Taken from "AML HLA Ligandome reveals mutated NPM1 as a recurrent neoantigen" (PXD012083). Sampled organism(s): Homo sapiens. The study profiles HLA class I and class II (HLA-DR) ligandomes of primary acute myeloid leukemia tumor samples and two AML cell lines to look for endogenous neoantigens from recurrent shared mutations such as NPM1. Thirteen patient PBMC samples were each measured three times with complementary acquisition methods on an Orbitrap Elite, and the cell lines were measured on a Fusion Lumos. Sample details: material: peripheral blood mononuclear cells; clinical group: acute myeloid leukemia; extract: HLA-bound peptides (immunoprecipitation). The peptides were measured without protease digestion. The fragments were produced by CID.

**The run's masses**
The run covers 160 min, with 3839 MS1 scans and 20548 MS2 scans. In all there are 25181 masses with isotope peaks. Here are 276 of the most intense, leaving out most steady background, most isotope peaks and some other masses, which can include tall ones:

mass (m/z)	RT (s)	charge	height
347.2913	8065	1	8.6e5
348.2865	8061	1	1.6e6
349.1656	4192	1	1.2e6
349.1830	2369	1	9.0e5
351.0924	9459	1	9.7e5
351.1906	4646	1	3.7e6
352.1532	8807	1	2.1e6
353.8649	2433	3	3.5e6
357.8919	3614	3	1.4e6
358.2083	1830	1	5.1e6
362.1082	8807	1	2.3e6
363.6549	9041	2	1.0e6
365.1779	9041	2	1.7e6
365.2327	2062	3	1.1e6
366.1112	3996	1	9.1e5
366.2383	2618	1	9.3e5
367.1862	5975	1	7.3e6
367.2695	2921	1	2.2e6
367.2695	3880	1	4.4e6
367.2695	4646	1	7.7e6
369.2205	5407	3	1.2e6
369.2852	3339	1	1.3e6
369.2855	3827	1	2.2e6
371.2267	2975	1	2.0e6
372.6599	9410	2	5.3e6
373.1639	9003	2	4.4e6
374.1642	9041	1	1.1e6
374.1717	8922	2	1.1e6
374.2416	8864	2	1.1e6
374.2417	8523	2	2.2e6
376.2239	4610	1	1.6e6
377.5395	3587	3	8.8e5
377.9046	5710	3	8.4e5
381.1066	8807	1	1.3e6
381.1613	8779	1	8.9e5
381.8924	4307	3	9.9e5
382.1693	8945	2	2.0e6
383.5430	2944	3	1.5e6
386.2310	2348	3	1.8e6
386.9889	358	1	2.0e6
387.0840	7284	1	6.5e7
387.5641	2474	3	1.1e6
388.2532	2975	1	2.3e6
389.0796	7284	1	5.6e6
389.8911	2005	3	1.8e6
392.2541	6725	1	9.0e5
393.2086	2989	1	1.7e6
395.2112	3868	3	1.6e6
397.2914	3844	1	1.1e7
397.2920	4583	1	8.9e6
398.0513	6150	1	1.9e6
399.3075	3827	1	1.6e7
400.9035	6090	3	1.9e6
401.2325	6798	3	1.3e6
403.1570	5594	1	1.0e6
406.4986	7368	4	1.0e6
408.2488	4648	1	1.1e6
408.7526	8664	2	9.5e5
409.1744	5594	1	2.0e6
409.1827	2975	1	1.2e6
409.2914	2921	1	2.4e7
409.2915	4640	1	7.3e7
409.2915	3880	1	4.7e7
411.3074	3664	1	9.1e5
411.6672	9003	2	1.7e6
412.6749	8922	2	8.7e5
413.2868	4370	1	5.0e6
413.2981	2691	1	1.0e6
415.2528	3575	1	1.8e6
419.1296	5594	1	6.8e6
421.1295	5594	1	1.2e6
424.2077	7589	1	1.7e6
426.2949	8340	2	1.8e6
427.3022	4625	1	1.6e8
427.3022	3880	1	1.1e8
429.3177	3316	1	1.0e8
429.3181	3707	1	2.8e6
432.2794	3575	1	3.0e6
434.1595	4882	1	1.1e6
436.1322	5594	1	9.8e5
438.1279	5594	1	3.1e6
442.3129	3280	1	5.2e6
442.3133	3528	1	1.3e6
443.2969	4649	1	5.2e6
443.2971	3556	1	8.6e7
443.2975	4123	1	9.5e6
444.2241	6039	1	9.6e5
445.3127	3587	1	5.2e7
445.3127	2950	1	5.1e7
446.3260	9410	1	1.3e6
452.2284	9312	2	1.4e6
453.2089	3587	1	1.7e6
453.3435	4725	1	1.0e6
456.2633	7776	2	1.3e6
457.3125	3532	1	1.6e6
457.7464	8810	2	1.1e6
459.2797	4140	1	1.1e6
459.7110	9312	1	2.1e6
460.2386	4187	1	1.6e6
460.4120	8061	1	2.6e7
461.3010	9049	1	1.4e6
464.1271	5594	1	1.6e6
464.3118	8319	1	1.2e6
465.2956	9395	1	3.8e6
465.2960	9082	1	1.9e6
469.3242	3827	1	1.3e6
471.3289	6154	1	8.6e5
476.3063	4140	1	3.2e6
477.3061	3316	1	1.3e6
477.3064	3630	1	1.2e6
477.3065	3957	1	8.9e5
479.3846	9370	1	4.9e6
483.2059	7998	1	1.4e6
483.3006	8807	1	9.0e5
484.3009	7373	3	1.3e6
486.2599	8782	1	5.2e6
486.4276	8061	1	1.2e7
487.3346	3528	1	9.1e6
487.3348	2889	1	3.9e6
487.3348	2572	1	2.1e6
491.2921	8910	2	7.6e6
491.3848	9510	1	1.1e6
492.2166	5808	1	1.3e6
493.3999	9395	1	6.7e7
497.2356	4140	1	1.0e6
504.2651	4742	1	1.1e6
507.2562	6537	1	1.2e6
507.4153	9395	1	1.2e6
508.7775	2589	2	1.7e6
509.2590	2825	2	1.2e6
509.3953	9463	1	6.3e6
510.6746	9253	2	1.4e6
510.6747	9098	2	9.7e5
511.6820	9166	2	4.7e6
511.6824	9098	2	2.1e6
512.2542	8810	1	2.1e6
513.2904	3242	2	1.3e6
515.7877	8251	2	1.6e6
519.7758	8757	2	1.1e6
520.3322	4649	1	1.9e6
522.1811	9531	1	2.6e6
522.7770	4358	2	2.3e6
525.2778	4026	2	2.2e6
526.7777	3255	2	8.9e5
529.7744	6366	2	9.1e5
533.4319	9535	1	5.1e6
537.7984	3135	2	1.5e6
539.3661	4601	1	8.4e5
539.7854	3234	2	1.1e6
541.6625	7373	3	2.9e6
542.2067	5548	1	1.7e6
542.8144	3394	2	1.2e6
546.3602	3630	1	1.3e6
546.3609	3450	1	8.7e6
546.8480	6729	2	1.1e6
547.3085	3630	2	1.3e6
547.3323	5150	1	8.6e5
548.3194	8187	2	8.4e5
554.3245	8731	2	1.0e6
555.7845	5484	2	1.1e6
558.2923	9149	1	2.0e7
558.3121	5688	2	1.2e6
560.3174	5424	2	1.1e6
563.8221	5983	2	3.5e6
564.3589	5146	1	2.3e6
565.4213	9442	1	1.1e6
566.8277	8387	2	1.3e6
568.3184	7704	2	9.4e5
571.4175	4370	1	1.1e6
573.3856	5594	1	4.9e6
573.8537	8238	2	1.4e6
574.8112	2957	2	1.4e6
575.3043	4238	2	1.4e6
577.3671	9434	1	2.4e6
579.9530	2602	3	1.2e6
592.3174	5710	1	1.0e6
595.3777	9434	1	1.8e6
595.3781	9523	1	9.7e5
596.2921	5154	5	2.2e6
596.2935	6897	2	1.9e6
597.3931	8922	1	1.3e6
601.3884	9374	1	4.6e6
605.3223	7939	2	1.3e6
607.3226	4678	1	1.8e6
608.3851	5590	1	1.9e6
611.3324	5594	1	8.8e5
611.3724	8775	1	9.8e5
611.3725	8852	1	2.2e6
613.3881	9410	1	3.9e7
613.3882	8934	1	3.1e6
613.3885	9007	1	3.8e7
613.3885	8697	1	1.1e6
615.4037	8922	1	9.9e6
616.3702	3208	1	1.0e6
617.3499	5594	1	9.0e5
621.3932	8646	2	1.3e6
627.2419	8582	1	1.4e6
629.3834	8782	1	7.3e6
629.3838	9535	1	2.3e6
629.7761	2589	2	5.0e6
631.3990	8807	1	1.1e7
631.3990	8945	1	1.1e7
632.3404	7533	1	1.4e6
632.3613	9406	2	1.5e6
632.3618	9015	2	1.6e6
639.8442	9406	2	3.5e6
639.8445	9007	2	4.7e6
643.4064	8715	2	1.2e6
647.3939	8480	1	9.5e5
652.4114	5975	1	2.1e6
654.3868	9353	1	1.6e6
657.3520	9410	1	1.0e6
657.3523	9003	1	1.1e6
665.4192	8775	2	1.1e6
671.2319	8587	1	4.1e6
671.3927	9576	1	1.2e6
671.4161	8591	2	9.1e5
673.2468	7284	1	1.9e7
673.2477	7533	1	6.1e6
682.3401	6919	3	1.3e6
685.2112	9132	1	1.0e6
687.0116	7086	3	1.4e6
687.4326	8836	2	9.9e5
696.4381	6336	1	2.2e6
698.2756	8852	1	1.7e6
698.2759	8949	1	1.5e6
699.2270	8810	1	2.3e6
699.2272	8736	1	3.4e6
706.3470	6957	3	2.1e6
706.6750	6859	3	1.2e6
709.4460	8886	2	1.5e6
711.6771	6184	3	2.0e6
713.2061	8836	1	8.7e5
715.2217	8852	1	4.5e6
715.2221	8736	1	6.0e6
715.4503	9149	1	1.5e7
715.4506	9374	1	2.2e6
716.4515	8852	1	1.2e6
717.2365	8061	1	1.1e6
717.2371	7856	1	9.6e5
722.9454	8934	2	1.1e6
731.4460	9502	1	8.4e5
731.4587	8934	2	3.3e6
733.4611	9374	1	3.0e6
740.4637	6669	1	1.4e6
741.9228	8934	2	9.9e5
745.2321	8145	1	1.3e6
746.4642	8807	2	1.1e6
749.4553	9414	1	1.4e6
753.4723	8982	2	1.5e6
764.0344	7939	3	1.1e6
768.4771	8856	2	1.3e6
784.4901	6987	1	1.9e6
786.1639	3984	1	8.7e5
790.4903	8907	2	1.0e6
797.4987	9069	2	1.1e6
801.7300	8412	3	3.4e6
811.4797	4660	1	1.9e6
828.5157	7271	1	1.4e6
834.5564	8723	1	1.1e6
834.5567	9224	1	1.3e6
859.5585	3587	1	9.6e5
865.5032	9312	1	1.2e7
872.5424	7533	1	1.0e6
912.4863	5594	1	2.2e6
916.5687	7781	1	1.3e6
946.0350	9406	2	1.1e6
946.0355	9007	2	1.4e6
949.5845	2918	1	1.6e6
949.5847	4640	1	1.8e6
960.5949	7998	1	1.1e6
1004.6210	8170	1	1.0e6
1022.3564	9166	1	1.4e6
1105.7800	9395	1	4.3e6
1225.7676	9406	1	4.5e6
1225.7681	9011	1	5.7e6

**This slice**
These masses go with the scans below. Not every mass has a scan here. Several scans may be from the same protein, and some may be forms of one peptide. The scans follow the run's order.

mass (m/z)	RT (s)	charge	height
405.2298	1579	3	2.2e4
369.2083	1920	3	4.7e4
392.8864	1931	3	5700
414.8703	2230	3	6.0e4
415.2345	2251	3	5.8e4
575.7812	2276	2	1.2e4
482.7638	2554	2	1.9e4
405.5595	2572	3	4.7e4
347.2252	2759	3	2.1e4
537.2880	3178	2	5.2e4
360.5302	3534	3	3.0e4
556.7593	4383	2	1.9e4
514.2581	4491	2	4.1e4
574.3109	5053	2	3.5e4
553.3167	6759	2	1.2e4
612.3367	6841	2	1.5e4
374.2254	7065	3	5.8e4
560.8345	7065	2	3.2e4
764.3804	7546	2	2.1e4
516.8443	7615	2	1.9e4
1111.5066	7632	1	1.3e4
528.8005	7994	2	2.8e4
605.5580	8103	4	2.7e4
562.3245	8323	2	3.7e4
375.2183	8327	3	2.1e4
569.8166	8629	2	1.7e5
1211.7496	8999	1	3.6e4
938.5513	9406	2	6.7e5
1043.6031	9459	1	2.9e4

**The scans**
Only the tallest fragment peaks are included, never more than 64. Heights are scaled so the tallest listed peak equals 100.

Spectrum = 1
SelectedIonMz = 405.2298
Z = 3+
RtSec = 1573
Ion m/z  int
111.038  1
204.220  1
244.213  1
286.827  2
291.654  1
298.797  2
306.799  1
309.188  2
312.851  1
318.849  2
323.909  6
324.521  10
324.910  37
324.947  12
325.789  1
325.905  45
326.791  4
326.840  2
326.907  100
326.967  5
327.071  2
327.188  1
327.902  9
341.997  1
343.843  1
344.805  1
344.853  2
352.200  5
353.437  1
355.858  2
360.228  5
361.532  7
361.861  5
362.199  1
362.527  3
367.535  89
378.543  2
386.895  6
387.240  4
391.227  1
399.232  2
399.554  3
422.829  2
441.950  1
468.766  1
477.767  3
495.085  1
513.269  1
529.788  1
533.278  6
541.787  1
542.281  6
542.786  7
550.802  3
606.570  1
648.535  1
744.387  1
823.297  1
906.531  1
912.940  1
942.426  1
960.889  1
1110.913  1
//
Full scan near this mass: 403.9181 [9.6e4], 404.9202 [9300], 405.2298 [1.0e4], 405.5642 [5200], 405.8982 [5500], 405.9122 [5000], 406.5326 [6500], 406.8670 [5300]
Peak annotations: no ion series assigned
Likeliest peptide: unknown

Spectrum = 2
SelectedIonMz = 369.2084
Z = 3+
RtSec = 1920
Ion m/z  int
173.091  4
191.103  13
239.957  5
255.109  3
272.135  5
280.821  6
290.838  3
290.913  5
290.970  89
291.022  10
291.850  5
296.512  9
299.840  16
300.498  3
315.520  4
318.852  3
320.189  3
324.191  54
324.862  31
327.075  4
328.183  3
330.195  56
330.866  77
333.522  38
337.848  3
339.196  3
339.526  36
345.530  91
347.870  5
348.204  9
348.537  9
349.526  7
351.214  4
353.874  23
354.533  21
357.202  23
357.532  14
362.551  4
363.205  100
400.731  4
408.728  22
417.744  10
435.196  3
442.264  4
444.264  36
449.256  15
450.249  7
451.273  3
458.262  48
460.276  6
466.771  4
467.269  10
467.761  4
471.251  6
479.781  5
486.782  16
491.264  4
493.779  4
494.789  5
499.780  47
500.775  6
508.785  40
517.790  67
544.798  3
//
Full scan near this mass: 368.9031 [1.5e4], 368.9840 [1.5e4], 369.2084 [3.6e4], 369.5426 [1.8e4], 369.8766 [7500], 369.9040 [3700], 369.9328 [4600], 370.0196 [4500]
Peak annotations:
- 191.103: y2
- 417.744: y7^2
- 330.866: y8^3
- 272.135: b2
- 435.196: b3
- 408.728: b6^2
- 458.262: b7^2
- 508.785: b8^2
- 173.091: y2-H2O
- 255.109: b2-NH3
- 449.256: b7-H2O^2
- 499.780: b8-H2O^2
- 363.205: p-H2O^3
Likeliest peptide: DRYPRKVTA [almost certain]
From: Large ribosomal subunit protein eL27 (RPL27, P61353)

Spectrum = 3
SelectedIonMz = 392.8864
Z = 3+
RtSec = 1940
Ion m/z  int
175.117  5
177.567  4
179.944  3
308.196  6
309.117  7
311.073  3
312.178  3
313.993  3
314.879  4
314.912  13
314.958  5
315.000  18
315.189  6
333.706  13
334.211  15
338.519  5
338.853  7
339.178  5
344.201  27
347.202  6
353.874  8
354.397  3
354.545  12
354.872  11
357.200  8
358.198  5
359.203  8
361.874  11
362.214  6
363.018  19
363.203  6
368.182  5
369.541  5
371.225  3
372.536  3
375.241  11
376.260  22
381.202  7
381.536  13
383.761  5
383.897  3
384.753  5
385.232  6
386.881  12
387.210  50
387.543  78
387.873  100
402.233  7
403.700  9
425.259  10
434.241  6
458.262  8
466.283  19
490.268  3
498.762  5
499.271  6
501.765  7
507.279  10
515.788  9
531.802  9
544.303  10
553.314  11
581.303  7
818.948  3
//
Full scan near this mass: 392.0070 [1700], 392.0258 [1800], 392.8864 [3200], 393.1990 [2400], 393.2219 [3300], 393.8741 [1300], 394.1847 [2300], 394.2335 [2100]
Peak annotations:
- 175.117: y1
- 312.178: y2
- 425.259: y3
- 553.314: y4
- 333.706: y5^2
- 402.233: y6^2
- 466.283: y7^2
- 531.802: y8^2
- 354.872: y8^3
- 501.765: b8^2
- 368.182: b6-NH3^2
- 386.881: p-H2O^3
- 387.210: p-NH3^3
Likeliest peptide: NMKHIQIHR [almost certain]
From: Small subunit processome component 20 homolog (UTP20, O75691)

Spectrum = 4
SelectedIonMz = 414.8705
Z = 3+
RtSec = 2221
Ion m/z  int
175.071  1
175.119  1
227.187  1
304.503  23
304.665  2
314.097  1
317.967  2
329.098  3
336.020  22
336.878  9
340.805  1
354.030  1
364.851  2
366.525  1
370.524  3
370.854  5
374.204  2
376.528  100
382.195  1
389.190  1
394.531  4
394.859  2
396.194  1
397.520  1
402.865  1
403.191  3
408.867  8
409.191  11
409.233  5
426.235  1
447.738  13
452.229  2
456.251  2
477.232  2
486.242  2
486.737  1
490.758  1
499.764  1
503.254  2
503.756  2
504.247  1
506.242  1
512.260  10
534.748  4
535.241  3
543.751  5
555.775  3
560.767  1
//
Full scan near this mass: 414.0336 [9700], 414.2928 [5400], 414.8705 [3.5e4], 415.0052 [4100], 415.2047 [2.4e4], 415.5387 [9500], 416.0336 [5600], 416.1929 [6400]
Peak annotations:
- 175.119: y1
- 452.229: y3
- 304.665: y4^2
- 456.251: y6^2
- 304.503: y6^3
- 376.528: y8^3
- 396.194: b6^2
- 534.748: b8^2
- 374.204: y5-NH3^2
- 447.738: y6-NH3^2
- 512.260: y7-NH3^2
- 555.775: y8-NH3^2
- 314.097: b3-H2O
- 175.071: a2
- 408.867: p-H2O^3
- 409.191: p-NH3^3
Likeliest peptide: DSEFRRYNR [highly likely]
From: Deoxynucleotidyltransferase terminal-interacting protein 2 (DNTTIP2, Q5QJE6)

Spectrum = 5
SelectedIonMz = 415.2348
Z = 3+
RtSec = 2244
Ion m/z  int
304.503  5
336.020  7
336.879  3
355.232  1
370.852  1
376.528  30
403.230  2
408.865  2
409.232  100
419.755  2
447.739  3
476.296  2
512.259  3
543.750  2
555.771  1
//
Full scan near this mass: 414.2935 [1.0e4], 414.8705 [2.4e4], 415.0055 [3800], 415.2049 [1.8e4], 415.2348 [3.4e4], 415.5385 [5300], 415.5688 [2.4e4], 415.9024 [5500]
Peak annotations:
- 355.232: y5^2
- 419.755: y6^2
- 476.296: y7^2
- 409.232: p-H2O^3
Likeliest peptide: EYIELHRKR [highly likely]
From: Ribosome biogenesis protein NSA2 homolog (NSA2, O95478)

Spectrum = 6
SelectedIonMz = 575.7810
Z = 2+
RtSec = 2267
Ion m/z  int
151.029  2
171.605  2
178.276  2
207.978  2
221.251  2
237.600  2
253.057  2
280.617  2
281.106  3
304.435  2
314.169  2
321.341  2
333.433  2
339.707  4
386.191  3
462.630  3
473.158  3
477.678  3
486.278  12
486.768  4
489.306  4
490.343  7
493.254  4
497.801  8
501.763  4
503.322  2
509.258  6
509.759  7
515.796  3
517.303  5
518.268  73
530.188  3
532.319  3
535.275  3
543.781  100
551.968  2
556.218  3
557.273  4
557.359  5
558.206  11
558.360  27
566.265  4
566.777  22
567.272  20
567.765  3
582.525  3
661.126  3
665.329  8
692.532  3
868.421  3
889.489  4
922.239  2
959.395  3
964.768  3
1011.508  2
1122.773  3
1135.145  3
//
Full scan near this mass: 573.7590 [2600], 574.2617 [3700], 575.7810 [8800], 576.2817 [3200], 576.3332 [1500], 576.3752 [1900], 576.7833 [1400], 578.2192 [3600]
Peak annotations: no ion series assigned
Likeliest peptide: unknown

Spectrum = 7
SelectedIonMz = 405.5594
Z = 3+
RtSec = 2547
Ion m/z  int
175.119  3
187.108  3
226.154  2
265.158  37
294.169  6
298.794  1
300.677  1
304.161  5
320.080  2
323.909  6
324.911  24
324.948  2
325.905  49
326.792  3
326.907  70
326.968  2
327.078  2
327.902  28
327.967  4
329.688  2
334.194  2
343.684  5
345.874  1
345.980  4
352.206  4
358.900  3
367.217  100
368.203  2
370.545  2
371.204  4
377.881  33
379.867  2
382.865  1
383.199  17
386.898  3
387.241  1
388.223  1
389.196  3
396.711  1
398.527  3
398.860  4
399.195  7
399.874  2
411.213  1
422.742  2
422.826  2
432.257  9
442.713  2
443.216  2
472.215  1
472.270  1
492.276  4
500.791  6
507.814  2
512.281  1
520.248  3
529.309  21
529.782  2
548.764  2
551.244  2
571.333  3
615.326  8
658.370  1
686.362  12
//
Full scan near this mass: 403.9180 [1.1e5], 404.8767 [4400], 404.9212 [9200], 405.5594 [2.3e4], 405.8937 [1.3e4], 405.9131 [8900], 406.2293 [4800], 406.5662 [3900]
Peak annotations:
- 175.119: y1
- 304.161: y2
- 432.257: y3
- 529.309: y4
- 265.158: y4^2
- 300.677: y5^2
- 422.742: y7^2
- 500.791: y8^2
- 334.194: y8^3
- 367.217: y9^3
- 371.204: b3
- 615.326: b5
- 686.362: b6
- 343.684: b6^2
- 512.281: y4-NH3
- 492.276: y8-NH3^2
- 187.108: a2
- 658.370: a6
- 472.270: int(RPFA)
Likeliest peptide: DVRPFAPKER [almost certain]
From: U5 small nuclear ribonucleoprotein 40 kDa protein (SNRNP40, Q96DI7)

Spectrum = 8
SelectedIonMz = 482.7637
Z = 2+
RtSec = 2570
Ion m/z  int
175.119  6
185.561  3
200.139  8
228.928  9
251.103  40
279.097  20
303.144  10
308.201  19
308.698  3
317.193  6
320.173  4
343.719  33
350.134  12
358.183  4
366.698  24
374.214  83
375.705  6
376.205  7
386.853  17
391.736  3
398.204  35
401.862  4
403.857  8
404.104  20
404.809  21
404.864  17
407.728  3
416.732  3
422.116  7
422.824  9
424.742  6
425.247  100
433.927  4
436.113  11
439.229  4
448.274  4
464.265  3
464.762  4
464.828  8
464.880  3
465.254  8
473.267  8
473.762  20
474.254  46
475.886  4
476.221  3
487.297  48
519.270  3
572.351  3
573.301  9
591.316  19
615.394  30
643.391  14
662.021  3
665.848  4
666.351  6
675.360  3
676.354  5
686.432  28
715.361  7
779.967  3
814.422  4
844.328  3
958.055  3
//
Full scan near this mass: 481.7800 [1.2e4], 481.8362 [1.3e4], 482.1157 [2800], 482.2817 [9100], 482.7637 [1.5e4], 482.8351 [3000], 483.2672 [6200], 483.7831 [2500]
Peak annotations:
- 175.119: y1
- 317.193: y3
- 374.214: y4
- 487.297: y5
- 615.394: y6
- 308.201: y6^2
- 686.432: y7
- 343.719: y7^2
- 425.247: y8^2
- 279.097: b2
- 350.134: b3
- 591.316: b5
- 573.301: b5-H2O
- 251.103: a2
- 473.762: p-H2O^2
- 474.254: p-NH3^2
- 200.139: int(AK)
Likeliest peptide: DYAKLGAAR [almost certain]
From: Small subunit processome component 20 homolog (UTP20, O75691)

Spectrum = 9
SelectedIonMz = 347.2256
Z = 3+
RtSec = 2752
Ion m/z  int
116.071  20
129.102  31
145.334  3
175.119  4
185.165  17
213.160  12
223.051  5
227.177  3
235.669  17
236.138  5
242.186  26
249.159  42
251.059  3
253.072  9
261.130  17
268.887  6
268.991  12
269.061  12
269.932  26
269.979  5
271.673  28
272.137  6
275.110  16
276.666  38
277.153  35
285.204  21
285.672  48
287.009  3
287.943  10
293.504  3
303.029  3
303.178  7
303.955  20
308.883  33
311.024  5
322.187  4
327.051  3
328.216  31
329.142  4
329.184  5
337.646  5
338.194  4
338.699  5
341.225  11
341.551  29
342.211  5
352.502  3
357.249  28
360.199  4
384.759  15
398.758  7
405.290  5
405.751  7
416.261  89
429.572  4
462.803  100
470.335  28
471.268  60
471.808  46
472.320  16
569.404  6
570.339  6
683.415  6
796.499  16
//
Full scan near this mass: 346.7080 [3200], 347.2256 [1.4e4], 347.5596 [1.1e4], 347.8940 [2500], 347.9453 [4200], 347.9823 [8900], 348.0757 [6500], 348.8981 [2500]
Peak annotations:
- 116.071: y1
- 357.249: y3
- 470.335: y4
- 235.669: y4^2
- 569.404: y5
- 285.204: y5^2
- 308.883: y8^3
- 272.137: b2
- 471.268: b4
- 236.138: b4^2
- 570.339: b5
- 285.672: b5^2
- 683.415: b6
- 342.211: b6^2
- 796.499: b7
- 398.758: b7^2
- 462.803: b8^2
- 276.666: b5-H2O^2
- 277.153: b5-NH3^2
- 341.225: p-H2O^3
- 341.551: p-NH3^3
- 185.165: int(VI-CO)
- 213.160: int(VI)
- 227.177: int(IL)
- 242.186: int(LK)
Likeliest peptide: DRAKVILKP [almost certain]
From: Pre-mRNA-processing-splicing factor 8 (PRPF8, Q6P2Q9)

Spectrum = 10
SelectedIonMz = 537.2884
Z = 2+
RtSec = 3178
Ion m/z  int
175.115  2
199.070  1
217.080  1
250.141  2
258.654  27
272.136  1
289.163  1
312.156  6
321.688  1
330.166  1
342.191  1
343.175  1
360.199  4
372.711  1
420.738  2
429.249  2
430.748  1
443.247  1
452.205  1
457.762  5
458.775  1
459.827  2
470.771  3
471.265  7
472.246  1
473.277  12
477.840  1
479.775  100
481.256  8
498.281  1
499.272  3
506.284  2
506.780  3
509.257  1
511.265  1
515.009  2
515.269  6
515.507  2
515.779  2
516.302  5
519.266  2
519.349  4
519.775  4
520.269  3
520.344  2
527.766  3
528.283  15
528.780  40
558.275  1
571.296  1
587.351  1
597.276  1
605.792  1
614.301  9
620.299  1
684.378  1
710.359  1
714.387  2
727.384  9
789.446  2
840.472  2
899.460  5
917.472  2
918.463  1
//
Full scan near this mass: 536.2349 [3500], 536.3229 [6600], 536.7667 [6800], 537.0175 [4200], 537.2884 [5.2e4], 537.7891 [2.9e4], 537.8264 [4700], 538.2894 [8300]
Peak annotations:
- 360.199: y3
- 516.302: y4
- 258.654: y4^2
- 372.711: y6^2
- 429.249: y7^2
- 217.080: b2
- 330.166: b3
- 558.275: b5
- 714.387: b6
- 899.460: b8
- 342.191: y3-H2O
- 343.175: y3-NH3
- 499.272: y4-NH3
- 250.141: y4-NH3^2
- 727.384: y6-NH3
- 840.472: y7-NH3
- 420.738: y7-NH3^2
- 199.070: b2-H2O
- 312.156: b3-H2O
- 528.283: p-H2O^2
- 528.780: p-NH3^2
Likeliest peptide: SELVERGQR [almost certain]
From: Long-chain-fatty-acid--CoA ligase 1 (ACSL1, P33121)

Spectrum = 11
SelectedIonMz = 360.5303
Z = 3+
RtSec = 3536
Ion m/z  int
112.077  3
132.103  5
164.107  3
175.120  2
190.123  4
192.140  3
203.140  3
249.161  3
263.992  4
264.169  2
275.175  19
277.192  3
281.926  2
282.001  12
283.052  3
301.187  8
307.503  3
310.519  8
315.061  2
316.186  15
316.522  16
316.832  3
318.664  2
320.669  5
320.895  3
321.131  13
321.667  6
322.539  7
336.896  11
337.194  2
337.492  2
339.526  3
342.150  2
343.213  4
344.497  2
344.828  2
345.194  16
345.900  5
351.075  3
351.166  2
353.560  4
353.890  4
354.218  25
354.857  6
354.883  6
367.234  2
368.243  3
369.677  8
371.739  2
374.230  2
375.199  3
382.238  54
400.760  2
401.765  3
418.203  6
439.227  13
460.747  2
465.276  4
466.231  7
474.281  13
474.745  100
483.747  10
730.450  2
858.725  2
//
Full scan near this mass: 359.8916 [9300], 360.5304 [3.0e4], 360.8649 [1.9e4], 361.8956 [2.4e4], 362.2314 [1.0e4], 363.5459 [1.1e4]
Peak annotations: no ion series assigned
Likeliest peptide: unassigned

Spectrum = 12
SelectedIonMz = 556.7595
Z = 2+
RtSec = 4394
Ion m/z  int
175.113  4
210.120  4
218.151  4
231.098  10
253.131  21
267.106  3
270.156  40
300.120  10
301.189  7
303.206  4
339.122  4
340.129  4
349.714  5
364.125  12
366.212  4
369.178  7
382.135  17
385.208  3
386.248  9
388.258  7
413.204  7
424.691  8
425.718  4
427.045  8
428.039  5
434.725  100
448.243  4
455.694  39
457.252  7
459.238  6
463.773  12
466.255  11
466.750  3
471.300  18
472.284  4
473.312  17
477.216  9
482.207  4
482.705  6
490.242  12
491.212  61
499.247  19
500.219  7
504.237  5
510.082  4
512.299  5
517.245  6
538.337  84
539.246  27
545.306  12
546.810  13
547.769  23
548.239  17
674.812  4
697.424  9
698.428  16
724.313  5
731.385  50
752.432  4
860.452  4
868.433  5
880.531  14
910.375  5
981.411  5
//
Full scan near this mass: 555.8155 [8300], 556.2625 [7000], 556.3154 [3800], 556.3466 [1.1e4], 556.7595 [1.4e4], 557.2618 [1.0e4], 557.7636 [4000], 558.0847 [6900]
Peak annotations:
- 545.306: y5
- 731.385: y6
- 868.433: y7
- 434.725: y7^2
- 499.247: y8^2
- 382.135: b3
- 724.313: b5
- 910.375: b7
- 455.694: b7^2
- 981.411: b8
- 491.212: b8^2
- 425.718: y7-H2O^2
- 490.242: y8-H2O^2
- 364.125: b3-H2O
- 482.207: b8-H2O^2
- 482.705: b8-NH3^2
- 548.239: p-NH3^2
- 267.106: int(EH)
Likeliest peptide: DEHWRGEAL [almost certain]
From: Centriolin (CNTRL, Q7Z7A1)

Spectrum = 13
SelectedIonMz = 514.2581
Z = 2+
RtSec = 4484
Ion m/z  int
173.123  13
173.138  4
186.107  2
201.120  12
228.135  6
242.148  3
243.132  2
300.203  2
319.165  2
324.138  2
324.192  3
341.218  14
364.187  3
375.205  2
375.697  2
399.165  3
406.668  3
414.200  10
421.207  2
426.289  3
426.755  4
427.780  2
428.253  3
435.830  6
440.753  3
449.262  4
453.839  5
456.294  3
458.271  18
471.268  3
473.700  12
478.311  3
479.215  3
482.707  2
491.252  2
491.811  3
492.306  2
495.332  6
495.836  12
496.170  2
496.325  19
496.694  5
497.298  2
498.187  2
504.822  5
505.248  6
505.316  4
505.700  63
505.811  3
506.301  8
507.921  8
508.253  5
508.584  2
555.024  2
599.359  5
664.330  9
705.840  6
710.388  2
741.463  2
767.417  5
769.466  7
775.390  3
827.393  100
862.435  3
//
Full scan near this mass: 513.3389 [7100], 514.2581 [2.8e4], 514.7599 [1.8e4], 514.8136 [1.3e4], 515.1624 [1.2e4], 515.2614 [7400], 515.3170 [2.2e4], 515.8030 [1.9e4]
Peak annotations:
- 421.207: y4
- 664.330: y6
- 827.393: y7
- 414.200: y7^2
- 201.120: b2
- 364.187: b3
- 479.215: b4
- 775.390: b7
- 862.435: b8
- 505.248: p-H2O^2
Likeliest peptide: TVYDKPASF [almost certain]
From: Chitobiosyldiphosphodolichol beta-mannosyltransferase (ALG1, Q9BT22) (or a close relative)

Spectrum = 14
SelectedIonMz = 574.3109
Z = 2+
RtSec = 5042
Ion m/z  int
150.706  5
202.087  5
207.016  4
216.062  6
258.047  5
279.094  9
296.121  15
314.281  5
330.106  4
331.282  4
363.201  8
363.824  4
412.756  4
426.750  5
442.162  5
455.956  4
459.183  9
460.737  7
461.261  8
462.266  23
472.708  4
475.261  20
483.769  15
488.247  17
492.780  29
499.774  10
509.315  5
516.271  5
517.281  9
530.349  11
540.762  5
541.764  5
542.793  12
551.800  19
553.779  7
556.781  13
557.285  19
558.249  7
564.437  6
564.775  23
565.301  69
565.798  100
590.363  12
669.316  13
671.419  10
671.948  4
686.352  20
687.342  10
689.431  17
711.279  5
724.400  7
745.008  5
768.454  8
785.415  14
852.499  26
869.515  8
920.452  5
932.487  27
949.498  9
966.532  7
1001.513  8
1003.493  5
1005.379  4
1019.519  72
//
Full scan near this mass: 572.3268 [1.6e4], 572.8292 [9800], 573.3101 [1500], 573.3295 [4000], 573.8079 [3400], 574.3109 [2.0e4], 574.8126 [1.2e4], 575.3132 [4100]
Peak annotations:
- 296.121: y2
- 459.183: y3
- 558.249: y4
- 686.352: y5
- 785.415: y6
- 932.487: y7
- 1019.519: y8
- 363.201: b3
- 462.266: b4
- 590.363: b5
- 689.431: b6
- 852.499: b7
- 426.750: b7^2
- 966.532: b8
- 483.769: b8^2
- 279.094: y2-NH3
- 442.162: y3-NH3
- 669.316: y5-NH3
- 1001.513: y8-H2O
- 671.419: b6-H2O
- 949.498: b8-NH3
- 475.261: b8-NH3^2
- 565.301: p-H2O^2
- 565.798: p-NH3^2
Likeliest peptide: KSFVKVYNY [almost certain]
From: Large ribosomal subunit protein eL27 (RPL27, P61353)

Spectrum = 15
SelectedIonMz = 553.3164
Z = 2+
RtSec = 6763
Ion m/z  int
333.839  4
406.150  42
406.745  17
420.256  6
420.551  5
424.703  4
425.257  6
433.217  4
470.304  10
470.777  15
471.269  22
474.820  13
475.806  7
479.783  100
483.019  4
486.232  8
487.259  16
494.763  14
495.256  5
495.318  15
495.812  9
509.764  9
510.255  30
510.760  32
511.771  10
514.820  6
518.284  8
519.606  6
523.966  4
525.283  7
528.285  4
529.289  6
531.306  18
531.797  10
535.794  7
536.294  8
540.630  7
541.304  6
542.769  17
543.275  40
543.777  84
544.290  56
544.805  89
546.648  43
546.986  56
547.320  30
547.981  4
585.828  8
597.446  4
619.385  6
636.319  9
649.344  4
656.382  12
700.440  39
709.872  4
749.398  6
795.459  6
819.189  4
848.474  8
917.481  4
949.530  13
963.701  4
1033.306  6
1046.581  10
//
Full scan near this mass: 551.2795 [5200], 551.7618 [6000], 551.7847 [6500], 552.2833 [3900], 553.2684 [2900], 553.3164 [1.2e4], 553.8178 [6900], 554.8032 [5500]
Peak annotations:
- 636.319: y5
- 749.398: y6
- 848.474: y7
- 949.530: y8
- 470.304: b4
- 656.382: b5
- 406.745: b6^2
- 470.777: b8^2
- 433.217: y4-NH3
- 795.459: b6-NH3
- 544.805: p-NH3^2
Likeliest peptide: RTVLWRAGF [almost certain]
From: Brefeldin A-inhibited guanine nucleotide-exchange protein 2 (ARFGEF2, Q9Y6D5)

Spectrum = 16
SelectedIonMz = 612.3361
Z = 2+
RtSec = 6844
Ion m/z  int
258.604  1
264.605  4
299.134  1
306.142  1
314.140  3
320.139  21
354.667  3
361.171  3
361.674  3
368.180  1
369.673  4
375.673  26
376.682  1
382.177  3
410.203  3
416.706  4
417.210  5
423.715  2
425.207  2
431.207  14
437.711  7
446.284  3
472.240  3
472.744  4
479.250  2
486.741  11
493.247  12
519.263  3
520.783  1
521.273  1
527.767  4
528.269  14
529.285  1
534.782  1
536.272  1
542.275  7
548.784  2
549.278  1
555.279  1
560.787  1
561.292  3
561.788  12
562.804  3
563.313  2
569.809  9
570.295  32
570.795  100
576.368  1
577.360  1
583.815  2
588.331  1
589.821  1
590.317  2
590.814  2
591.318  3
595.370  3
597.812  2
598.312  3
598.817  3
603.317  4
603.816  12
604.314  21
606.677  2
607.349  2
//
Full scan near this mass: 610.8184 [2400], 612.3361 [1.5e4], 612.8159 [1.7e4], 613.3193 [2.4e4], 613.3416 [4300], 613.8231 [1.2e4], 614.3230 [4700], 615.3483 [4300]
Peak annotations: no ion series assigned
Likeliest peptide: no confident match

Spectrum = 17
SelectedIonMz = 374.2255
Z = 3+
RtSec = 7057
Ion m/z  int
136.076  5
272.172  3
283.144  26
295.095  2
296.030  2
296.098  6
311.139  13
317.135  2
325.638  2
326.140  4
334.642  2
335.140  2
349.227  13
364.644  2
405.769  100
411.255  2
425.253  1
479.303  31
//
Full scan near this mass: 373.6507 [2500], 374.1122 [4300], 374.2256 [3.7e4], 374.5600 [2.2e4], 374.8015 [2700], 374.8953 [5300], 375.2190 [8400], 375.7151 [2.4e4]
Peak annotations:
- 272.172: y2
- 349.227: y6^2
- 405.769: y7^2
- 479.303: y8^2
- 311.139: b2
- 425.253: b7^2
- 283.144: a2
- 136.076: Y immonium
Likeliest peptide: YFLGRLVPR [almost certain]
From: TYRO protein tyrosine kinase-binding protein (TYROBP, O43914)

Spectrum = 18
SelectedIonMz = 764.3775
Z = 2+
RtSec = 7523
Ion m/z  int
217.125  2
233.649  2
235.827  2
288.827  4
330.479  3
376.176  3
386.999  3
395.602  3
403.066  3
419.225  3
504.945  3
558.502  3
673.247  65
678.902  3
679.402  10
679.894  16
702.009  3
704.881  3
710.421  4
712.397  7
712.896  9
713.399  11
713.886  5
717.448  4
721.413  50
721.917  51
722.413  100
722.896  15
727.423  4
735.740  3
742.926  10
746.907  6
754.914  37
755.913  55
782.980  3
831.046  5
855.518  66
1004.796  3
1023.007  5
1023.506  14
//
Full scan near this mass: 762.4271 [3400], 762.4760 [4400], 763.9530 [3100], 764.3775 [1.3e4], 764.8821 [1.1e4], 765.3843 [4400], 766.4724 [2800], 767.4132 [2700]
Peak annotations: no ion series assigned
Likeliest peptide: not identified

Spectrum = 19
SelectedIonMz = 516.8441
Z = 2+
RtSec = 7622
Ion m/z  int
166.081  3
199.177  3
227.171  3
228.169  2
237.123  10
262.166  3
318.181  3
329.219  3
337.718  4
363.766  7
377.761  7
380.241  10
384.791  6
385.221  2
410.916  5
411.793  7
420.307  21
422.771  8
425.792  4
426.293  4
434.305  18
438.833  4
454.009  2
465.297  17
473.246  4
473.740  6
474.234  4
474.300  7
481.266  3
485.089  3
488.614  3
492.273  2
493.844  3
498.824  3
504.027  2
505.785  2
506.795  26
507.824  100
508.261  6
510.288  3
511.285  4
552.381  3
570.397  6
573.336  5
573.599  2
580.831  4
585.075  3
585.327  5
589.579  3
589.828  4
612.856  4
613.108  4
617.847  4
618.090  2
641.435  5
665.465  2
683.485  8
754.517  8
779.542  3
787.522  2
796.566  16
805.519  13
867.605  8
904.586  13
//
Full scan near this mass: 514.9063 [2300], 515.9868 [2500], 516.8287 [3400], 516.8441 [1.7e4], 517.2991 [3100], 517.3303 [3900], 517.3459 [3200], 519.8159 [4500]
Peak annotations:
- 237.123: y2
- 805.519: y7
- 904.586: y8
- 228.169: b2
- 329.219: b3
- 570.397: b5
- 683.485: b6
- 796.566: b7
- 867.605: b8
- 434.305: b8^2
- 552.381: b5-H2O
- 665.465: b6-H2O
- 779.542: b7-NH3
- 425.792: b8-NH3^2
Likeliest peptide: KVTKIILAF [almost certain]
From: Conserved oligomeric Golgi complex subunit 8 (COG8, Q96MW5)

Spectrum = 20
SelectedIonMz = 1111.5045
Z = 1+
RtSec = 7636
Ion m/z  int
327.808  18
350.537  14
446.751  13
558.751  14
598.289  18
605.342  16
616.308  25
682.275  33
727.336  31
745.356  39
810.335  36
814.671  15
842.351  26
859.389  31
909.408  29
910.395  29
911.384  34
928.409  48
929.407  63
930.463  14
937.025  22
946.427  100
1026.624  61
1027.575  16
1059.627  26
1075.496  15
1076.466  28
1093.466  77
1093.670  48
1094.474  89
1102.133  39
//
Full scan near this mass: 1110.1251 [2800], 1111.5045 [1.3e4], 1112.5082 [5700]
Peak annotations:
- 682.275: y5
- 810.335: y6
- 909.408: y7
- 616.308: b5
- 745.356: b6
- 859.389: b7
- 946.427: b8
- 598.289: b5-H2O
- 727.336: b6-H2O
- 842.351: b7-NH3
- 928.409: b8-H2O
- 929.407: b8-NH3
- 1094.474: p-NH3
Likeliest peptide: TTVQWENSF [almost certain]
From: Pre-mRNA-processing-splicing factor 8 (PRPF8, Q6P2Q9)

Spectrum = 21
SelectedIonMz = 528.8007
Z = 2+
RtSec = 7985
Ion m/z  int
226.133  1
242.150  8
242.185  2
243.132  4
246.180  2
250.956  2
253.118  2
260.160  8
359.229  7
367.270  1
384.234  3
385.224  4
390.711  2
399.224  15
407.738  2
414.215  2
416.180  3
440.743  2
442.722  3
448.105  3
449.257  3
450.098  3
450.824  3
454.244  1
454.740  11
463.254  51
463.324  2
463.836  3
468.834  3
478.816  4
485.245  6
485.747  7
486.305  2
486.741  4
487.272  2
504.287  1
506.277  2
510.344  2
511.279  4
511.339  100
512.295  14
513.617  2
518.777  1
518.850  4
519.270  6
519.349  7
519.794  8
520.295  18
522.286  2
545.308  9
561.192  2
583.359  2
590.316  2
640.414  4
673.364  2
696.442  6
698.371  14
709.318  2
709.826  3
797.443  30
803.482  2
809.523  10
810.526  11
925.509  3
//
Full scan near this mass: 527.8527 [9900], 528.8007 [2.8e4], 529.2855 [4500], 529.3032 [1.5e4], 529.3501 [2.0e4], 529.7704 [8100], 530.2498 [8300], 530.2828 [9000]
Peak annotations:
- 260.160: y2
- 359.229: y3
- 545.308: y4
- 673.364: y5
- 384.234: b3
- 512.295: b4
- 698.371: b5
- 797.443: b6
- 399.224: b6^2
- 925.509: b7
- 463.254: b7^2
- 242.150: y2-H2O
- 243.132: y2-NH3
- 390.711: b6-NH3^2
- 454.244: b7-H2O^2
- 454.740: b7-NH3^2
- 519.794: p-H2O^2
- 414.215: int(QWV)
Likeliest peptide: NRLQWVQL [almost certain]
From: General transcription factor 3C polypeptide 4 (GTF3C4, Q9UKN8)

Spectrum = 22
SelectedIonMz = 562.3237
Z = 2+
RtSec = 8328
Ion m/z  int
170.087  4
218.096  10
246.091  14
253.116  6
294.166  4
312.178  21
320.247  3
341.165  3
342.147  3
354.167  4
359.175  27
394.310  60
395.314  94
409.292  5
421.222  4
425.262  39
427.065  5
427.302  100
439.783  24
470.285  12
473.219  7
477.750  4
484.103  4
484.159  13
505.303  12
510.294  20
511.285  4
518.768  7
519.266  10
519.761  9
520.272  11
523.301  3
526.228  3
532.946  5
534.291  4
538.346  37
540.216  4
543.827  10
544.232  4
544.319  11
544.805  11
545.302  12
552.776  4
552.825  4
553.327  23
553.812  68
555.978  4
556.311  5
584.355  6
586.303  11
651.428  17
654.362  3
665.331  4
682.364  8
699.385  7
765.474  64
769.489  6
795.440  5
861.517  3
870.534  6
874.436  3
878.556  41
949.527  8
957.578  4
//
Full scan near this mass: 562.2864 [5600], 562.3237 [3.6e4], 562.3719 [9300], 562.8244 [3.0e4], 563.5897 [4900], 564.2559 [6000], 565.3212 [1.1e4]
Peak annotations:
- 312.178: y2
- 425.262: y3
- 538.346: y4
- 651.428: y5
- 765.474: y6
- 878.556: y7
- 439.783: y7^2
- 505.303: y8^2
- 246.091: b2
- 359.175: b3
- 473.219: b4
- 586.303: b5
- 699.385: b6
- 949.527: b8
- 294.166: y2-H2O
- 341.165: b3-H2O
- 342.147: b3-NH3
- 682.364: b6-NH3
- 795.440: b7-NH3
- 218.096: a2
- 553.812: p-NH3^2
Likeliest peptide: NMLNLLIHR [almost certain]
From: Pre-mRNA-processing-splicing factor 8 (PRPF8, Q6P2Q9)

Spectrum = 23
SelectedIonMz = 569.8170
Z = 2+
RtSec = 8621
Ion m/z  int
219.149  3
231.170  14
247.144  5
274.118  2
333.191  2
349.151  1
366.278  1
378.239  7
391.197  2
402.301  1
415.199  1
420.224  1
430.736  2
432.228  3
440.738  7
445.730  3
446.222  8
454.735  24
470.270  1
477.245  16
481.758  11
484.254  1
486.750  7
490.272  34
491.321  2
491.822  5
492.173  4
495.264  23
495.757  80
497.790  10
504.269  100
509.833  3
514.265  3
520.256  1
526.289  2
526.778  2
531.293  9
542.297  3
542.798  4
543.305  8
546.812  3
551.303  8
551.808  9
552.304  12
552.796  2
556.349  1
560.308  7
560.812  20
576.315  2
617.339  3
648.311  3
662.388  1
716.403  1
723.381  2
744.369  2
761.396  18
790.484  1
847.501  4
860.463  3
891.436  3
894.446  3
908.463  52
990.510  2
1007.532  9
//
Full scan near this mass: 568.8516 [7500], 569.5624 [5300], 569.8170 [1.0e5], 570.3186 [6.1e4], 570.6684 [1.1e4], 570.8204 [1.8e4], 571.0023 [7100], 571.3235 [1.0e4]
Peak annotations:
- 231.170: y2
- 378.239: y3
- 491.321: y4
- 662.388: y6
- 790.484: y7
- 847.501: y8
- 497.790: y9^2
- 349.151: b4
- 477.245: b5
- 648.311: b7
- 761.396: b8
- 908.463: b9
- 454.735: b9^2
- 1007.532: b10
- 504.269: b10^2
- 274.118: b3-H2O
- 744.369: b8-NH3
- 891.436: b9-NH3
- 445.730: b9-H2O^2
- 446.222: b9-NH3^2
- 990.510: b10-NH3
- 495.264: b10-H2O^2
- 495.757: b10-NH3^2
- 560.812: p-H2O^2
- 219.149: int(FV-CO)
- 247.144: int(FV)
- 333.191: int(FGK)
- 420.224: int(SFGK)
- 432.228: int(GNLF)
Likeliest peptide: GSFGKGNLFVL [almost certain]
From: Small subunit processome component 20 homolog (UTP20, O75691)

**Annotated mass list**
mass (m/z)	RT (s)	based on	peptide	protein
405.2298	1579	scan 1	no label	-
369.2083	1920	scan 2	DRYPRKVTA	RPL27
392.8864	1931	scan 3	NMKHIQIHR	UTP20
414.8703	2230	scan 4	DSEFRRYNR	DNTTIP2
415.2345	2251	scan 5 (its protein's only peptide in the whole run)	EYIELHRKR	NSA2 (rests on one peptide)
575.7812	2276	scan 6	no label	-
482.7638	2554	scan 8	DYAKLGAAR	UTP20
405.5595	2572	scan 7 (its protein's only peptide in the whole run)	DVRPFAPKER	SNRNP40 (rests on one peptide)
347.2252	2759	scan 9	DRAKVILKP	PRPF8
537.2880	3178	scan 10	SELVERGQR	ACSL1
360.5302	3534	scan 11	no label	-
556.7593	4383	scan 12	DEHWRGEAL	CNTRL
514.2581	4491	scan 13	TVYDKPASF	ALG1 (or a close relative)
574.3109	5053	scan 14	KSFVKVYNY	RPL27
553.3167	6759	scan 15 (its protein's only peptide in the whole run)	RTVLWRAGF	ARFGEF2 (rests on one peptide)
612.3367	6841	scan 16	no label	-
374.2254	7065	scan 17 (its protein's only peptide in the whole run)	YFLGRLVPR	TYROBP (rests on one peptide)
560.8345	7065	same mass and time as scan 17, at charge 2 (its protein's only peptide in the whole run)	YFLGRLVPR	TYROBP (rests on one peptide)
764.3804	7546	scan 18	no label	-
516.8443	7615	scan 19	KVTKIILAF	COG8
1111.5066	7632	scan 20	TTVQWENSF	PRPF8
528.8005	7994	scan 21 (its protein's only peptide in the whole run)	NRLQWVQL	GTF3C4 (rests on one peptide)
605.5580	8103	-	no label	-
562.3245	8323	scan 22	NMLNLLIHR	PRPF8
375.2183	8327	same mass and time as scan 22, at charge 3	NMLNLLIHR	PRPF8
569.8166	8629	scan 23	GSFGKGNLFVL	UTP20
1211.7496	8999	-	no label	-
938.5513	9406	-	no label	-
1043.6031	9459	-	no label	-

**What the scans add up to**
- Scans 2 and 14: 2 peptides of Large ribosomal subunit protein eL27 (RPL27, P61353). These scans cover residues 47-55 and 69-77 of its 136 residues.
- Scans 3, 8 and 23: 3 peptides of Small subunit processome component 20 homolog (UTP20, O75691). These scans cover residues 554-564, 1577-1585 and 2165-2173 of its 2785 residues.
- Scans 9, 20 and 22: 3 peptides of Pre-mRNA-processing-splicing factor 8 (PRPF8, Q6P2Q9). These scans cover residues 502-510, 1166-1174 and 1948-1956 of its 2335 residues.